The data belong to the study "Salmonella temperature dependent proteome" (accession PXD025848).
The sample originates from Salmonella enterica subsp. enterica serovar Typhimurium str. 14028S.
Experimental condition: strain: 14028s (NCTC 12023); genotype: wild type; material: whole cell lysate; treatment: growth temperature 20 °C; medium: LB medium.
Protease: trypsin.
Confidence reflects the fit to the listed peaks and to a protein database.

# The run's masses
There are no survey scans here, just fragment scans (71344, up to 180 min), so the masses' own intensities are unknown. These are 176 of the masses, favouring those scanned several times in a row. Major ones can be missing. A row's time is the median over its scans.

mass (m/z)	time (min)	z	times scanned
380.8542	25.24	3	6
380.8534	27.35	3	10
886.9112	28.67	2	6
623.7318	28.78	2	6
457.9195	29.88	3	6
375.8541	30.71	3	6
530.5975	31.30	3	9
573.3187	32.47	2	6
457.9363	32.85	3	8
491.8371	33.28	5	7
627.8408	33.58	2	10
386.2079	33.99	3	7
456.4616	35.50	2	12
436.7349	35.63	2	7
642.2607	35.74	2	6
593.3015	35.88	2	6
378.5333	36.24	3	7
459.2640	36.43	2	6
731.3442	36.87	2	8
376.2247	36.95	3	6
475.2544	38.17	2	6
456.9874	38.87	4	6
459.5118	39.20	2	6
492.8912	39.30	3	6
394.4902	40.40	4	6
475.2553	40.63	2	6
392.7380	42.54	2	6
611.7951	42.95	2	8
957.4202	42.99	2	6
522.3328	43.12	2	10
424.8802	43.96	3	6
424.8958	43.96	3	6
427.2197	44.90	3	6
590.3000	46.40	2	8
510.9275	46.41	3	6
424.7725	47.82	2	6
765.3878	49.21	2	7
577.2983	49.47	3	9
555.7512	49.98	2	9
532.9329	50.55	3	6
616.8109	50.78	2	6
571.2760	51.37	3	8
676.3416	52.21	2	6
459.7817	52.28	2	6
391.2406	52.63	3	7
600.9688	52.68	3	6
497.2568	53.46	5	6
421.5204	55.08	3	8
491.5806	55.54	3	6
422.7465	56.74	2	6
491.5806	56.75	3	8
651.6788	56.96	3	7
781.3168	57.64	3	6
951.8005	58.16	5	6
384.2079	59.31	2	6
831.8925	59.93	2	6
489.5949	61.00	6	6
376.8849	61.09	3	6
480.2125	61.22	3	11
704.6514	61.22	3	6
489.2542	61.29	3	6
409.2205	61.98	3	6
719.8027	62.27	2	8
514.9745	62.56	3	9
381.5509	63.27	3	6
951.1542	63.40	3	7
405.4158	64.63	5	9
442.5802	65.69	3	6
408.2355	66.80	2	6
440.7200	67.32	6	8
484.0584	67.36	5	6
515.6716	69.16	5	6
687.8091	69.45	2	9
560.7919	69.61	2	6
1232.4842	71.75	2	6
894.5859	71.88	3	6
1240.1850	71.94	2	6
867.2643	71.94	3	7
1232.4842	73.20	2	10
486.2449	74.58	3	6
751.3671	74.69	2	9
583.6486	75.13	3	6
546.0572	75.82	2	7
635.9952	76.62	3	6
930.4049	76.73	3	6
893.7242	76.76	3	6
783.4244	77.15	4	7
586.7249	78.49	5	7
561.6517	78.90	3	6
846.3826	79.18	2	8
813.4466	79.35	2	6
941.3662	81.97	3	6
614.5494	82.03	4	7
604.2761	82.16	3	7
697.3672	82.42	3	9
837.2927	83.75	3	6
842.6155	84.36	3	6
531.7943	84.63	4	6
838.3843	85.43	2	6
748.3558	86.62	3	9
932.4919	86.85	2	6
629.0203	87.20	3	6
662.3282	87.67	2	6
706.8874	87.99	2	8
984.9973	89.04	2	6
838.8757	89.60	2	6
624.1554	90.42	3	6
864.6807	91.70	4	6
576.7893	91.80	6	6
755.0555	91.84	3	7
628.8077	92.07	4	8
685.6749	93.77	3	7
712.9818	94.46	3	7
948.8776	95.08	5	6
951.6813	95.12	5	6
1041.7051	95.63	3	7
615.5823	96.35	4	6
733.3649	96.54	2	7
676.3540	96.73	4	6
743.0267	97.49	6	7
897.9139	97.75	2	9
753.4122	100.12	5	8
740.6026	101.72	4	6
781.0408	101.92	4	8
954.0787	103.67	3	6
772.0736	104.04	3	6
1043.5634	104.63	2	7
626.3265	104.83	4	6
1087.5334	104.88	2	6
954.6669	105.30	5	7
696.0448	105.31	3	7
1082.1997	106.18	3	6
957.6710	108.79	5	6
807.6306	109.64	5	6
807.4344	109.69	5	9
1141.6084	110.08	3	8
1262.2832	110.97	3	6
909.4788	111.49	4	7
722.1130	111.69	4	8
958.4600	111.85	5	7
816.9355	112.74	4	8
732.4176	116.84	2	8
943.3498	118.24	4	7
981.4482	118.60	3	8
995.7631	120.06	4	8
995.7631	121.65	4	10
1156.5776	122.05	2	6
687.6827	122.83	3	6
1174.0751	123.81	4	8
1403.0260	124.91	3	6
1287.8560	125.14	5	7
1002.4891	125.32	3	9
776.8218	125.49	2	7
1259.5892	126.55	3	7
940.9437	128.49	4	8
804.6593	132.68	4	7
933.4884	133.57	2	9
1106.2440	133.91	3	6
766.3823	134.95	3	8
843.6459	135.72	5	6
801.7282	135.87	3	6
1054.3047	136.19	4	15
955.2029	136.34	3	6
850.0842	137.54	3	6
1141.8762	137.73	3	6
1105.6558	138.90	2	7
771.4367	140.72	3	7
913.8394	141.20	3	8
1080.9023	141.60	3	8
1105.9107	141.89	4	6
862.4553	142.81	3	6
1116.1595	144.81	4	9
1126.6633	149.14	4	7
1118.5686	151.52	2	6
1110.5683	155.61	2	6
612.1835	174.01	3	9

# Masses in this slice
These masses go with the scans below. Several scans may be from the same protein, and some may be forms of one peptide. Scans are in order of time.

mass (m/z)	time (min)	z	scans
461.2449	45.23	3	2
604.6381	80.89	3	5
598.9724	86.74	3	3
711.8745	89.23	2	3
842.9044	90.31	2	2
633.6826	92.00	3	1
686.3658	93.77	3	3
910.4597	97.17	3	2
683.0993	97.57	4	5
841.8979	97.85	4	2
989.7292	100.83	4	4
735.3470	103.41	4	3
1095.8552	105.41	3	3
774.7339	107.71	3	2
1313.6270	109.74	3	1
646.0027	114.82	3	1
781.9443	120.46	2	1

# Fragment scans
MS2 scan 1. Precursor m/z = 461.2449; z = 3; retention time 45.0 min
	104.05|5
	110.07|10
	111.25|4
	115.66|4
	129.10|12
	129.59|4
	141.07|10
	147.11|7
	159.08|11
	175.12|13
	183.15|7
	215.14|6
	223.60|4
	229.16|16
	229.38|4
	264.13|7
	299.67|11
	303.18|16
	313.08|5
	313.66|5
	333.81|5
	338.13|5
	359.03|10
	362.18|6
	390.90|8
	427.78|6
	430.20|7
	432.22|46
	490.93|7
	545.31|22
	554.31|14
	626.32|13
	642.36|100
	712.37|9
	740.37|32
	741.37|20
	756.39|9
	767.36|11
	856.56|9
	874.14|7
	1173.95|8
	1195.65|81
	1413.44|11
Leading candidate: GESRPVNPLEQR, 99%
Protein: Bifunctional protein HldE (hldE, Q7CPR9)
Identified fragments:
  159.08 a2
  175.12 y1
  264.13 b5(2+)
  303.18 y2
  313.66 b6(2+)
  362.18 b7-17(2+)
  430.20 b4
  432.22 y3
  545.31 y4
  626.32 b6
  642.36 y5
  740.37 b7
  756.39 y6
  1195.65 y10

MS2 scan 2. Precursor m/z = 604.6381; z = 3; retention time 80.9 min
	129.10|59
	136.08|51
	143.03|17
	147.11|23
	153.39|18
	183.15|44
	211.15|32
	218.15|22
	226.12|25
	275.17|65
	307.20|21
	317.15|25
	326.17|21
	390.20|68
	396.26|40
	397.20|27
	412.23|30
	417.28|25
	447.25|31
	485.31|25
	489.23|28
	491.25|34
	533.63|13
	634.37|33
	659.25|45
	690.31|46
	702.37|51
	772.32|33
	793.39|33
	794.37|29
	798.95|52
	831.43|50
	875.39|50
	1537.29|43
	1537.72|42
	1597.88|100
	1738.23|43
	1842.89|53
Leading candidate: LPLADINAQNAM(+15.99)MHAGK selected as M+1, 45%; LPLADINAQNAMM(+15.99)HAGK selected as M+1, 45%
Positional isomers that this scan does not fully resolve.
Protein: Glycine betaine/proline betaine-binding periplasmic protein (proX, Q8ZML1)
Identified fragments for the first candidate:
  129.10 y1-18
  147.11 y1
  183.15 a2
  211.15 b2
  275.17 y3
  412.23 y4
  690.31 y6
  875.39 y8

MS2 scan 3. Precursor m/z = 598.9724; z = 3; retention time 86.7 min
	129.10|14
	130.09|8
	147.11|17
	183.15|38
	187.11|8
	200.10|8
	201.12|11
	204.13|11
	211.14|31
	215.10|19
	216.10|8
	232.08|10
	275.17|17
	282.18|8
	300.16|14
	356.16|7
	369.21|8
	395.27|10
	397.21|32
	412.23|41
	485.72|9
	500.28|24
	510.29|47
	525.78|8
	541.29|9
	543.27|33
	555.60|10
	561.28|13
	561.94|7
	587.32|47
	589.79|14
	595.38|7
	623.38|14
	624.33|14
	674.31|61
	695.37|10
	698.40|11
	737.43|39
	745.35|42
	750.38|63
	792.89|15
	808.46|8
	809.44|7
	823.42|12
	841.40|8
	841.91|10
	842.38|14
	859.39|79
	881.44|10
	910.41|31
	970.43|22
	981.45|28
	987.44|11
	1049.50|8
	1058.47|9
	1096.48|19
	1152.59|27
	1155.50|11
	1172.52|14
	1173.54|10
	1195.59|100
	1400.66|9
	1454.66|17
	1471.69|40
Leading candidate: LPLADINAQNAMMHAGK, 99%
Protein: Glycine betaine/proline betaine-binding periplasmic protein (proX, Q8ZML1)
Identified fragments:
  129.10 y1-18
  130.09 y1-17
  147.11 y1
  183.15 a2
  187.11 y2-17
  200.10 internal AQ
  204.13 y2
  211.14 b2
  275.17 y3
  282.18 internal PLA
  300.16 internal LAD
  395.27 b4
  397.21 internal PLAD
  412.23 y4
  485.72 y9-17(2+)
  510.29 b5
  543.27 y5
  595.38 a6
  623.38 b6
  624.33 internal PLADIN
  674.31 y6
  737.43 b7
  745.35 y7
  792.89 y15(2+)
  808.46 b8
  841.40 y16(2+)
  842.38 y8-17
  859.39 y8
  970.43 y9-17
  987.44 y9
  1058.47 y10
  1155.50 y11-17
  1172.52 y11
  1400.66 y13
  1454.66 y14-17
  1471.69 y14

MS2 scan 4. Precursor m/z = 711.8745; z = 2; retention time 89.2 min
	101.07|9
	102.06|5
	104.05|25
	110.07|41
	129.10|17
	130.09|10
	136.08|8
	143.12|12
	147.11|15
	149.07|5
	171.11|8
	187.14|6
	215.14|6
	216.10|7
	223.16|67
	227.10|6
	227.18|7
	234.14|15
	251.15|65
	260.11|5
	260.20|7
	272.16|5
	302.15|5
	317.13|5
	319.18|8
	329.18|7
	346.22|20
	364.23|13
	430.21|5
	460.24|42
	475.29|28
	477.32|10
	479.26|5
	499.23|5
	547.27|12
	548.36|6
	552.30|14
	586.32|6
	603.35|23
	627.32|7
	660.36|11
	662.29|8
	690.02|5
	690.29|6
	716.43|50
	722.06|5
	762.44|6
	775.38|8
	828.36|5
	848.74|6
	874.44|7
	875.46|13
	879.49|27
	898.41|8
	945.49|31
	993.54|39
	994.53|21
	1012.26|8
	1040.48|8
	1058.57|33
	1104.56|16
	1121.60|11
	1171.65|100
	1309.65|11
Leading candidate: LGMQNYLQSQIK, 99%
Protein: Bacterioferritin (bfr, O68926)
Identified fragments:
  101.07 imm. Q
  104.05 imm. M
  129.10 y1-18
  130.09 y1-17
  136.08 imm. Y
  143.12 a2
  147.11 y1
  171.11 b2
  260.20 y2
  302.15 b3
  317.13 internal GMQ
  329.18 internal LQS
  430.21 b4
  475.29 y4
  552.30 y9-18(2+)
  586.32 y5-17
  603.35 y5
  690.29 b6-17
  716.43 y6
  879.49 y7
  993.54 y8
  1104.56 y9-17
  1121.60 y9
  1309.65 y11
Probable second peptide in the scan: HILIAVDLSPESK, charge 2, m/z 711.40; its peaks: y2 234.14, b2 251.15, b3 364.23, y4 460.24, b4 477.32, y5 547.27, b5 548.36, y6 660.36, y7 775.38, y9 945.49, y10 1058.57, y11 1171.65

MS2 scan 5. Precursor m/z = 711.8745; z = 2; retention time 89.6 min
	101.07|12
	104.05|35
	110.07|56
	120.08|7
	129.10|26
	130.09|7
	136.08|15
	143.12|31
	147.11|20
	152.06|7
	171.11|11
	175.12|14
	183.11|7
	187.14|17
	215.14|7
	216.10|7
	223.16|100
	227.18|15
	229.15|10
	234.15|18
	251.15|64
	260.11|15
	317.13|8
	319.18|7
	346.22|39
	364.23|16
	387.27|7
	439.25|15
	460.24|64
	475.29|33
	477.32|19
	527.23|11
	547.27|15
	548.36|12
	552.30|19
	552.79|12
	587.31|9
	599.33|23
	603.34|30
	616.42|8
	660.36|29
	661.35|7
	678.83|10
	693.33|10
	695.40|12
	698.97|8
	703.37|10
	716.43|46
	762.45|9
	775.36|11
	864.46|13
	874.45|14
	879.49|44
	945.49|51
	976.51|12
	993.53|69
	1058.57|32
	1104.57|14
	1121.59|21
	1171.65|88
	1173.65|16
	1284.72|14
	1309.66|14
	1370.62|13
The same precursor as scan 4 and at about the same time. Recurring here: scan 4's y1, y4, y5, y6, y7, y8, y9 and y11.
Leading candidate: LGMQNYLQSQIK, 99%
Protein: Bacterioferritin (bfr, O68926)
Identified fragments:
  101.07 imm. Q
  104.05 imm. M
  129.10 y1-18
  130.09 y1-17
  136.08 imm. Y
  143.12 a2
  147.11 y1
  171.11 b2
  317.13 internal GMQ
  475.29 y4
  527.23 b5-17
  552.30 y9-18(2+)
  552.79 y9-17(2+)
  603.34 y5
  703.37 precursor-17(2+)
  716.43 y6
  879.49 y7
  976.51 y8-17
  993.53 y8
  1104.57 y9-17
  1121.59 y9
  1309.66 y11
Probable second peptide in the scan: HILIAVDLSPESK, charge 2, m/z 711.40; its peaks: y2 234.15, b2 251.15, b3 364.23, y4 460.24, b4 477.32, y5 547.27, y6 660.36, b7 762.45, y8 874.45, y9 945.49, y10 1058.57, y11 1171.65

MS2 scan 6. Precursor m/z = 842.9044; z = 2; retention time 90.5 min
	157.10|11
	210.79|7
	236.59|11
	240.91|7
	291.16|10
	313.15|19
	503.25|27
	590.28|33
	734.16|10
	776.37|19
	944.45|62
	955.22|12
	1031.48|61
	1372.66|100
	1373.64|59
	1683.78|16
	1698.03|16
Leading candidate: SPQPLMSPAWSPDGSK, 90%
Protein: Tol-Pal system protein TolB (tolB, Q8ZQT5)
Identified fragments:
  157.10 a2
  291.16 y3
  313.15 b3
  503.25 y5
  590.28 y6
  776.37 y7
  944.45 y9
  1031.48 y10
  1372.66 y13

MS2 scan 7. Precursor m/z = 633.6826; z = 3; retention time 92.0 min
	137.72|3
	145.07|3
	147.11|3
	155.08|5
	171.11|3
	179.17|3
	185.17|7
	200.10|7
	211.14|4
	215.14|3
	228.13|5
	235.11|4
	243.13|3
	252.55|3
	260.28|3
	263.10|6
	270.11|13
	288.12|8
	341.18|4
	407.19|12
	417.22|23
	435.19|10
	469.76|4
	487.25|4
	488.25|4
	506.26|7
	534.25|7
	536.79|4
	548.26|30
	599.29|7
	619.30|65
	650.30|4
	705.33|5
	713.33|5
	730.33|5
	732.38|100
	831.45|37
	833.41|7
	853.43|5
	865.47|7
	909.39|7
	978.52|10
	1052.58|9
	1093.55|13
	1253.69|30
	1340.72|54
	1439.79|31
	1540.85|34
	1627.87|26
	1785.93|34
Leading candidate: LGTSTVSPIELENAVRGR, 90%
Protein: Bifunctional protein HldE (hldE, Q7CPR9)
Identified fragments:
  171.11 b2
  341.18 b4-18
  1253.69 y11
  1340.72 y12
  1439.79 y13
  1540.85 y14
  1627.87 y15
  1785.93 y17
Probable second peptide in the scan: ATDFVLAMGQGR, charge 2, m/z 633.32; its peaks: b3 288.12, y4 417.22, b4 435.19, b5 534.25, y5 548.26, y6 619.30, y7 732.38, y8 831.45

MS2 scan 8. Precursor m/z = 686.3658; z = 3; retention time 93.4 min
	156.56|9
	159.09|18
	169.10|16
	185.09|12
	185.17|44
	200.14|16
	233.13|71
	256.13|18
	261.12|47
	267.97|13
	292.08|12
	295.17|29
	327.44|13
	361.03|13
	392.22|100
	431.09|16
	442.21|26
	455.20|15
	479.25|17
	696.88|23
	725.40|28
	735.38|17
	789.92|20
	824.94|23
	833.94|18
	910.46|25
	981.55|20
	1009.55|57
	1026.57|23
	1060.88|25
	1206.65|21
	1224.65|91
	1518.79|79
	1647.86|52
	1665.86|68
Leading candidate: ARLPATDGQVKSPAWSPYL, 90%
Protein: Tol-Pal system protein TolB (tolB, Q8ZQT5)
Identified fragments:
  159.09 imm. W
  169.10 internal PA
  185.09 internal SP
  233.13 internal PY-28
  256.13 internal SPA
  261.12 internal PY
  295.17 y2
  392.22 y3
  442.21 internal SPAW
  479.25 y4
  696.88 b14(2+)
  725.40 b7
  789.92 b15(2+)
  824.94 b16-17(2+)
  910.46 b9
  1009.55 b10
  1206.65 b12-18
  1224.65 b12
  1647.86 b16-18
  1665.86 b16

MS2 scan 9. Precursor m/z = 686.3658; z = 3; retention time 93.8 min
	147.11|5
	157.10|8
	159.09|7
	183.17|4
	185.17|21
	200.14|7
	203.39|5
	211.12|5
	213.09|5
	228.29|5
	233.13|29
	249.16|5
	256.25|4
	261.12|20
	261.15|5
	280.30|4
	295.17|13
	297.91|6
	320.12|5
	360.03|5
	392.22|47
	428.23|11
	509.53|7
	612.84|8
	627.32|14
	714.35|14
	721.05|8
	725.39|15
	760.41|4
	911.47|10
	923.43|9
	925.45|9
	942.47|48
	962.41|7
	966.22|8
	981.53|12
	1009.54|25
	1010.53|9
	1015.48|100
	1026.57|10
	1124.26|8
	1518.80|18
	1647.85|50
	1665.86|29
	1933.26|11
Same precursor as scan 8 and at about the same time. Recurring here: scan 8's b7, b10, b16, y2 and y3.
Leading candidate: ARLPATDGQVKSPAWSPYL, 90%
Protein: Tol-Pal system protein TolB (tolB, Q8ZQT5)
Identified fragments:
  159.09 imm. W
  211.12 b2-17
  295.17 y2
  392.22 y3
  612.84 b12(2+)
  725.39 b7
  1009.54 b10
  1647.85 b16-18
  1665.86 b16

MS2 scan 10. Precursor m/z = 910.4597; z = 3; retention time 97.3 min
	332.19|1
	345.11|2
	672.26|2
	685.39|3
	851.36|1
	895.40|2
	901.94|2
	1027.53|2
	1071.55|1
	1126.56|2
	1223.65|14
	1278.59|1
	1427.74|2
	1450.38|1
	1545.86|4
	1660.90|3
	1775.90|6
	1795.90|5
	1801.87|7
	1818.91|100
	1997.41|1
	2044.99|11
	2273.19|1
Leading candidate: NIDTKLPN(+0.98)GANYGFPVNTMHIVANK, 75%; NIDTKLPNGAN(+0.98)YGFPVNTMHIVANK, 10%
Protein: Glycine betaine/proline betaine-binding periplasmic protein (proX, Q8ZML1)
Identified fragments for the first candidate:
  332.19 y3
  685.39 b6
  1027.53 y9
  1223.65 y11
  1427.74 y13
  1775.90 y16
  2044.99 y19

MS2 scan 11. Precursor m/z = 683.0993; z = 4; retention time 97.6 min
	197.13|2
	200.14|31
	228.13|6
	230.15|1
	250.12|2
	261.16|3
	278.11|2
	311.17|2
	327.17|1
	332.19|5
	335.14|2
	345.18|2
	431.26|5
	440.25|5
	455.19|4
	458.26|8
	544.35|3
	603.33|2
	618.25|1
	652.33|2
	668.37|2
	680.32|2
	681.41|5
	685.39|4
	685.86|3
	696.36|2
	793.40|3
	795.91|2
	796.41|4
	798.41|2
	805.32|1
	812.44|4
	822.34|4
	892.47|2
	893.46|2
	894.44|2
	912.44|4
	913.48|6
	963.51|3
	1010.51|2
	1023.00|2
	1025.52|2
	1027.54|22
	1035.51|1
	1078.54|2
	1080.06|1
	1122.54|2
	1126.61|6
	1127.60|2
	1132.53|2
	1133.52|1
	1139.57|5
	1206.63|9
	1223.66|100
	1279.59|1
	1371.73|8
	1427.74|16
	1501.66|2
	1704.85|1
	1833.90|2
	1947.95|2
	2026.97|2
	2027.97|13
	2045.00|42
Leading candidate: NIDTKLPN(+0.98)GANYGFPVNTMHIVANK, 90%
Protein: Glycine betaine/proline betaine-binding periplasmic protein (proX, Q8ZML1)
Identified fragments:
  197.13 internal PV
  200.14 a2
  228.13 b2
  230.15 internal TK
  250.12 internal NY-28
  261.16 y2
  278.11 internal NY
  311.17 internal PVN
  327.17 internal DTK-18
  332.19 y3
  335.14 internal NYG
  345.18 internal DTK
  431.26 y4
  455.19 internal PN(+0.98)GAN
  458.26 internal IDTK
  544.35 y5
  603.33 y11-18(2+)
  618.25 internal PN(+0.98)GANY
  668.37 b6-17
  680.32 b13(2+)
  681.41 y6
  685.39 b6
  685.86 y12(2+)
  795.91 y14(2+)
  796.41 y22(3+)
  812.44 y7
  913.48 y8
  1010.51 y9-17
  1023.00 y19(2+)
  1025.52 b10
  1027.54 y9
  1122.54 b11-17
  1126.61 y10
  1139.57 b11
  1206.63 y11-17
  1223.66 y11
  1427.74 y13
  1704.85 y15
  1947.95 y18
  2026.97 y19-18
  2027.97 y19-17
  2045.00 y19

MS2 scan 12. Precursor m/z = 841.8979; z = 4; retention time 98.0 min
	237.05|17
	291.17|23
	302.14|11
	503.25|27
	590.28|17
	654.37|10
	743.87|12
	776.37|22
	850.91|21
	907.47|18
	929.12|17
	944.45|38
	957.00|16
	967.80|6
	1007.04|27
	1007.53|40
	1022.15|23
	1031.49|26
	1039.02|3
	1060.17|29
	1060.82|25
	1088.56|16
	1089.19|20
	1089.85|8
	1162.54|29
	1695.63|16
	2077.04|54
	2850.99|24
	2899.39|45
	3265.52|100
Compared with scan 6, the neutral mass is about 1679.77 Da heavier. The peaks in common include that scan's y3, y5, y6, y7, y9 and y10.
Leading candidate: VSDYDGYNQFVVHRSPQPLMSPAWSPDGSK, 90%
Protein: Tol-Pal system protein TolB (tolB, Q8ZQT5)
Identified fragments:
  291.17 y3
  302.14 b3
  503.25 y5
  590.28 y6
  776.37 y7
  929.12 y25(3+)
  944.45 y9
  1031.49 y10
  1039.02 y19(2+)
  1060.17 y28(3+)
  1088.56 y20(2+)
  1089.19 y29(3+)
  1162.54 y11
  2077.04 y19
  3265.52 y29

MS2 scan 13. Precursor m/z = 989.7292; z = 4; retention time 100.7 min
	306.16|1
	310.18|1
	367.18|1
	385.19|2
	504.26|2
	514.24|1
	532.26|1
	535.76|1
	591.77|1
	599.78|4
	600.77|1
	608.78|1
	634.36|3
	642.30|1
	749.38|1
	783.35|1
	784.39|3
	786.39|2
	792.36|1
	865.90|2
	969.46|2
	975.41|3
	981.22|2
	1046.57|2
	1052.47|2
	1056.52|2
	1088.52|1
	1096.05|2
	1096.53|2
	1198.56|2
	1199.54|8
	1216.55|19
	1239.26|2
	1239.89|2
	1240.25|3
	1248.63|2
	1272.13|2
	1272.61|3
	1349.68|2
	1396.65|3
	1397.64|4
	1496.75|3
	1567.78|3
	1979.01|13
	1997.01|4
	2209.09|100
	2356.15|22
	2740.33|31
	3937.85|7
Leading candidate: QITDGRSNNTEPTWFPDSQTLAFTSDQAGRPQVYK, 90%
Protein: Tol-Pal system protein TolB (tolB, Q8ZQT5)
Identified fragments:
  310.18 y2
  367.18 internal PTW-18
  385.19 internal PTW
  532.26 internal PTWF
  599.78 b11-18(2+)
  608.78 b11(2+)
  634.36 y5
  642.30 internal PDSQTL
  784.39 y14(2+)
  792.36 b14-17(2+)
  1046.57 y9
  1056.52 y19(2+)
  1096.53 y20-17(2+)
  1199.54 b11-17
  1216.55 b11
  1248.63 y11
  1349.68 y12
  1396.65 b13-18
  1397.64 b13-17
  1496.75 y13
  1567.78 y14
  1997.01 y18
  2209.09 y20
  2356.15 y21
  2740.33 y24

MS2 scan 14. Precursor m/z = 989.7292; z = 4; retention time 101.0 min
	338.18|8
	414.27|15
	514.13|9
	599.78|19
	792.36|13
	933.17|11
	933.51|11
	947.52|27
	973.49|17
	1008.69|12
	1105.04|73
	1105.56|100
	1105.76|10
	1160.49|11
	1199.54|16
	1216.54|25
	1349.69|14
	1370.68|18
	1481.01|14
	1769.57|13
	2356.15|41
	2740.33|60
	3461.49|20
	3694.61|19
The same precursor as scan 13 and at about the same time. Recurring here: scan 13's b11, y12, y21 and y24.
Leading candidate: QITDGRSNNTEPTWFPDSQTLAFTSDQAGRPQVYK, 60%
Protein: Tol-Pal system protein TolB (tolB, Q8ZQT5), if the peptide is right
Identified fragments:
  599.78 b11-18(2+)
  792.36 b14-17(2+)
  1105.04 y20(2+)
  1199.54 b11-17
  1216.54 b11
  1349.69 y12
  1370.68 y24(2+)
  2356.15 y21
  2740.33 y24

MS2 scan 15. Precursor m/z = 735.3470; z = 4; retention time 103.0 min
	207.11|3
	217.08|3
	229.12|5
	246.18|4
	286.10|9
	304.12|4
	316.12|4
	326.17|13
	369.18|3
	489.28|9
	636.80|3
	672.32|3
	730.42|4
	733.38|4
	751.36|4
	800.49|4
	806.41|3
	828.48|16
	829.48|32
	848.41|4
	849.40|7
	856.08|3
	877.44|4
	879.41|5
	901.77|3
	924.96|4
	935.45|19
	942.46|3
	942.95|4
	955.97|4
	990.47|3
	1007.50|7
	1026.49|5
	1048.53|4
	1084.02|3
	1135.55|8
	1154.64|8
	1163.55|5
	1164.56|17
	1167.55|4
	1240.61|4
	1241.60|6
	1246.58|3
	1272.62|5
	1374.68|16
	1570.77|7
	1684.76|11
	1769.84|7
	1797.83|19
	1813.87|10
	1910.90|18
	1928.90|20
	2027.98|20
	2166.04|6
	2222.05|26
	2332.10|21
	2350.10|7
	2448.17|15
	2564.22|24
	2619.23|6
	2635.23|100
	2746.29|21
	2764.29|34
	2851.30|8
Leading candidate: SSEADVQGHVDGWINAHQQQFDGWVK, 99%
Protein: Glycine betaine/proline betaine-binding periplasmic protein (proX, Q8ZML1)
Identified fragments:
  217.08 internal SE
  246.18 y2
  286.10 b3-18
  304.12 b3
  316.12 internal EAD
  489.28 y4
  636.80 y10(2+)
  672.32 y11(2+)
  955.97 y16-18(2+)
  990.47 y8-17
  1007.50 y8
  1135.55 y9
  1272.62 y10
  1570.77 y13
  1813.87 y15
  1910.90 y16-18
  1928.90 y16
  2027.98 y17
  2222.05 y19
  2332.10 y20-18
  2350.10 y20
  2564.22 y22
  2635.23 y23
  2746.29 y24-18
  2764.29 y24
  2851.30 y25
Probable second peptide in the scan: MNRTILVPIDISDSELTQR, charge 3, m/z 734.39; its peaks: y6 733.38, b7 828.48, y7 848.41, y8 935.45, y9 1048.53, y10 1163.55

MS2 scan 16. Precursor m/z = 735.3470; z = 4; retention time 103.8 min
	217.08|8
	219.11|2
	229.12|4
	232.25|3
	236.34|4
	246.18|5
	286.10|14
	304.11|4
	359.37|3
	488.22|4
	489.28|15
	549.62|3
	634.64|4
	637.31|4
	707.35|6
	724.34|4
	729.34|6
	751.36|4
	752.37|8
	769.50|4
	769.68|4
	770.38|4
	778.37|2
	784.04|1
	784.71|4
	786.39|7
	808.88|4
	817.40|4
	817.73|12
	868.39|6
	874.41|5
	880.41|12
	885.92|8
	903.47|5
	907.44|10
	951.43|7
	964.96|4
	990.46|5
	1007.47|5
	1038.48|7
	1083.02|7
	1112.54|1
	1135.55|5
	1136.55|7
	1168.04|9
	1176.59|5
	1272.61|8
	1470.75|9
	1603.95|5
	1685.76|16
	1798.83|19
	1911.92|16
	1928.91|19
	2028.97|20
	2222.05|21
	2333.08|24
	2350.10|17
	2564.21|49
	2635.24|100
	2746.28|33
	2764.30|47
The same precursor as scan 15. Shared peaks include that scan's y9, y10, y16, y19, y20, y22, y23 and y24.
Leading candidate: SSEADVQGHVDGWINAHQQQFDGWVK, 99%
Protein: Glycine betaine/proline betaine-binding periplasmic protein (proX, Q8ZML1)
Identified fragments:
  217.08 internal SE
  246.18 y2
  286.10 b3-18
  304.11 b3
  489.28 y4
  729.34 y12(2+)
  784.04 y20(3+)
  907.44 y15(2+)
  964.96 y16(2+)
  990.46 y8-17
  1083.02 y18(2+)
  1135.55 y9
  1168.04 b21(2+)
  1272.61 y10
  1928.91 y16
  2222.05 y19
  2333.08 y20-17
  2350.10 y20
  2564.21 y22
  2635.24 y23
  2746.28 y24-18
  2764.30 y24

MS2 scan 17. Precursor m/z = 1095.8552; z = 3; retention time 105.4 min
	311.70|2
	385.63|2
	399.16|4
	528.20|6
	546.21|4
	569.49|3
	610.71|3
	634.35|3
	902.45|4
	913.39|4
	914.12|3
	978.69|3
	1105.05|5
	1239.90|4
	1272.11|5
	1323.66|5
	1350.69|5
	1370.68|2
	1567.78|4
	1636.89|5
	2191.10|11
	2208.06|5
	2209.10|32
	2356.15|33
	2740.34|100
Against scan 13, the neutral mass is about 670.34 Da lighter. Shared peaks include scan 13's y5, y14, y20, y21 and y24. Moved by the same mass: that scan's b11 to 546.21 (b5 here).
Leading candidate: SNNTEPTWFPDSQTLAFTSDQAGRPQVYK, 60%
Protein: Tol-Pal system protein TolB (tolB, Q8ZQT5), if the peptide is right
Identified fragments:
  399.16 b4-18
  528.20 b5-18
  546.21 b5
  634.35 y5
  1105.05 y20(2+)
  1370.68 y24(2+)
  1567.78 y14
  2191.10 y20-18
  2209.10 y20
  2356.15 y21
  2740.34 y24

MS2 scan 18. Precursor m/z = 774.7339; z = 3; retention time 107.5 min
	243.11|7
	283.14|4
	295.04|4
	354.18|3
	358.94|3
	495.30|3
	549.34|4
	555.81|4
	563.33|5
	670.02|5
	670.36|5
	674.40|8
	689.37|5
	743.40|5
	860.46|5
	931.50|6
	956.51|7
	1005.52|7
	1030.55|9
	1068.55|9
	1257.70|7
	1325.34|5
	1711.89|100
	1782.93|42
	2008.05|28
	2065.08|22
Leading candidate: WAGPGAAPEDIGGIVAADLRNSGK, 90%
Protein: Tol-Pal system protein TolB (tolB, Q8ZQT5)
Identified fragments:
  283.14 internal AGPG
  563.33 y11-18(2+)
  670.02 y21(3+)
  674.40 y6
  743.40 y15(2+)
  860.46 y8
  931.50 y9
  1030.55 y10
  1068.55 y23(2+)
  1257.70 y13
  1711.89 y17
  1782.93 y18
  2008.05 y21
  2065.08 y22

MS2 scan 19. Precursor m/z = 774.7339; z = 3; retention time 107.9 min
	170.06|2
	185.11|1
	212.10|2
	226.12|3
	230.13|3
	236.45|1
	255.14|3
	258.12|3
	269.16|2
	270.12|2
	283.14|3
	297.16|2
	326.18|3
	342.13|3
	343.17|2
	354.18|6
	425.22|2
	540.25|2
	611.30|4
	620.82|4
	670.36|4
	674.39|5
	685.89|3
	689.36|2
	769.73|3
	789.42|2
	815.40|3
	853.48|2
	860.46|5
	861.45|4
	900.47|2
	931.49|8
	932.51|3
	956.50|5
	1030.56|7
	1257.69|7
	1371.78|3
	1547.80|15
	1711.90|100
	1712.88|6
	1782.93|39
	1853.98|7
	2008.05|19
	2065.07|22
The same precursor as scan 18 and at about the same time. Shared peaks include scan 18's y8, y9, y10, y13, y17, y18, y21 and y22.
Leading candidate: WAGPGAAPEDIGGIVAADLRNSGK, 99%
Protein: Tol-Pal system protein TolB (tolB, Q8ZQT5)
Identified fragments:
  212.10 internal GPG
  226.12 internal AGP
  230.13 a2
  258.12 b2
  283.14 internal AGPG
  297.16 internal PGAA
  342.13 internal PED
  540.25 b6
  611.30 b7
  674.39 y6
  685.89 y14(2+)
  789.42 y7
  860.46 y8
  931.49 y9
  1030.56 y10
  1257.69 y13
  1711.90 y17
  1782.93 y18
  1853.98 y19
  2008.05 y21
  2065.07 y22

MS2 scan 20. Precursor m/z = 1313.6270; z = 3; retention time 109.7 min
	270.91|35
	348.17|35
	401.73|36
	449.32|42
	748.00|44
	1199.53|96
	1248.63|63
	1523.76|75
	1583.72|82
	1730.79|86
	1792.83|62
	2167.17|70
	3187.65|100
Leading candidate: (-17.03)-QITDGRSNNTEPTWFPDSQTLAFTSDQAGRPQVYK, 60%
Protein: Tol-Pal system protein TolB (tolB, Q8ZQT5), if the peptide is right
Identified fragments:
  1199.53 b11
  1248.63 y11
  1583.72 b14
  1730.79 b15

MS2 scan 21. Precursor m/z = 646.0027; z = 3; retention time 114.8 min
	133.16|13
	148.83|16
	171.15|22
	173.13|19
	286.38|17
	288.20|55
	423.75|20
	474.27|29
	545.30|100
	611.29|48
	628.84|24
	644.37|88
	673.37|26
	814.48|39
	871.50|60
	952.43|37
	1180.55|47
Relative to scan 18, this peptide measures about 386.19 Da lighter. Shifted by that mass: that scan's y6 to 288.20 (y2 here), y8 to 474.27 (y4 here), y9 to 545.30 (y5 here), y10 to 644.37 (y6 here), y13 to 871.50 (y9 here).
Leading candidate: WAGPGAAPEDIGGIVAADLR, 90%
Protein: Tol-Pal system protein TolB (tolB, Q8ZQT5)
Identified fragments:
  288.20 y2
  474.27 y4
  545.30 y5
  611.29 b7
  644.37 y6
  814.48 y8
  871.50 y9

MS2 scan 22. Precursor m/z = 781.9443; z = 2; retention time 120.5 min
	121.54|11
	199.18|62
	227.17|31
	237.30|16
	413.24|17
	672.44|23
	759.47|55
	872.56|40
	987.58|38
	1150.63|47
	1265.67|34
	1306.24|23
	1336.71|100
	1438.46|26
Leading candidate: LIADYDLSALLVTR, 99%
Protein: Bifunctional protein HldE (hldE, Q7CPR9)
Identified fragments:
  199.18 a2
  227.17 b2
  413.24 b4
  672.44 y6
  759.47 y7
  872.56 y8
  987.58 y9
  1150.63 y10
  1265.67 y11
  1336.71 y12

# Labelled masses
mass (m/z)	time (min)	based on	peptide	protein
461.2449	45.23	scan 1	GESRPVNPLEQR	hldE
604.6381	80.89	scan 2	LPLADINAQNAM(+15.99)MHAGK selected as M+1 (site uncertain)	proX
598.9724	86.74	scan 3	LPLADINAQNAMMHAGK	proX
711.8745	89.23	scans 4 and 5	LGMQNYLQSQIK	bfr
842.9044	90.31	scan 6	SPQPLMSPAWSPDGSK	tolB
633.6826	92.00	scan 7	LGTSTVSPIELENAVRGR	hldE
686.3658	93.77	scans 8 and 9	ARLPATDGQVKSPAWSPYL	tolB
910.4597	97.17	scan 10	NIDTKLPN(+0.98)GANYGFPVNTMHIVANK (uncertain)	proX
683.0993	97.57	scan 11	NIDTKLPN(+0.98)GANYGFPVNTMHIVANK	proX
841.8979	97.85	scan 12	VSDYDGYNQFVVHRSPQPLMSPAWSPDGSK	tolB
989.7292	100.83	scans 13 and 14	QITDGRSNNTEPTWFPDSQTLAFTSDQAGRPQVYK	tolB
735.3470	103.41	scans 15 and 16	SSEADVQGHVDGWINAHQQQFDGWVK	proX
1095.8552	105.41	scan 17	SNNTEPTWFPDSQTLAFTSDQAGRPQVYK (uncertain)	tolB, if the peptide is right
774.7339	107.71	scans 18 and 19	WAGPGAAPEDIGGIVAADLRNSGK	tolB
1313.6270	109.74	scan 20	(-17.03)-QITDGRSNNTEPTWFPDSQTLAFTSDQAGRPQVYK (uncertain)	tolB, if the peptide is right
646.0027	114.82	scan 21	WAGPGAAPEDIGGIVAADLR	tolB
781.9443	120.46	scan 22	LIADYDLSALLVTR	hldE

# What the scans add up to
- Scans 1, 7 and 22: 3 peptides of Bifunctional protein HldE (hldE, Q7CPR9). These scans cover residues 219-232, 298-315 and 385-396 of its 477 residues.
- Scans 2, 3, 10, 11, 15 and 16: 3 peptides of Glycine betaine/proline betaine-binding periplasmic protein (proX, Q8ZML1). These scans cover residues 240-264 and 282-324 of its 331 residues.
- Scans 6, 8, 9, 12, 13, 18, 19 and 21: 6 peptides of Tol-Pal system protein TolB (tolB, Q8ZQT5). These scans cover residues 44-67, 184-213, 282-316 and 412-430 of its 430 residues. Scans 14, 17 and 20 may belong here too.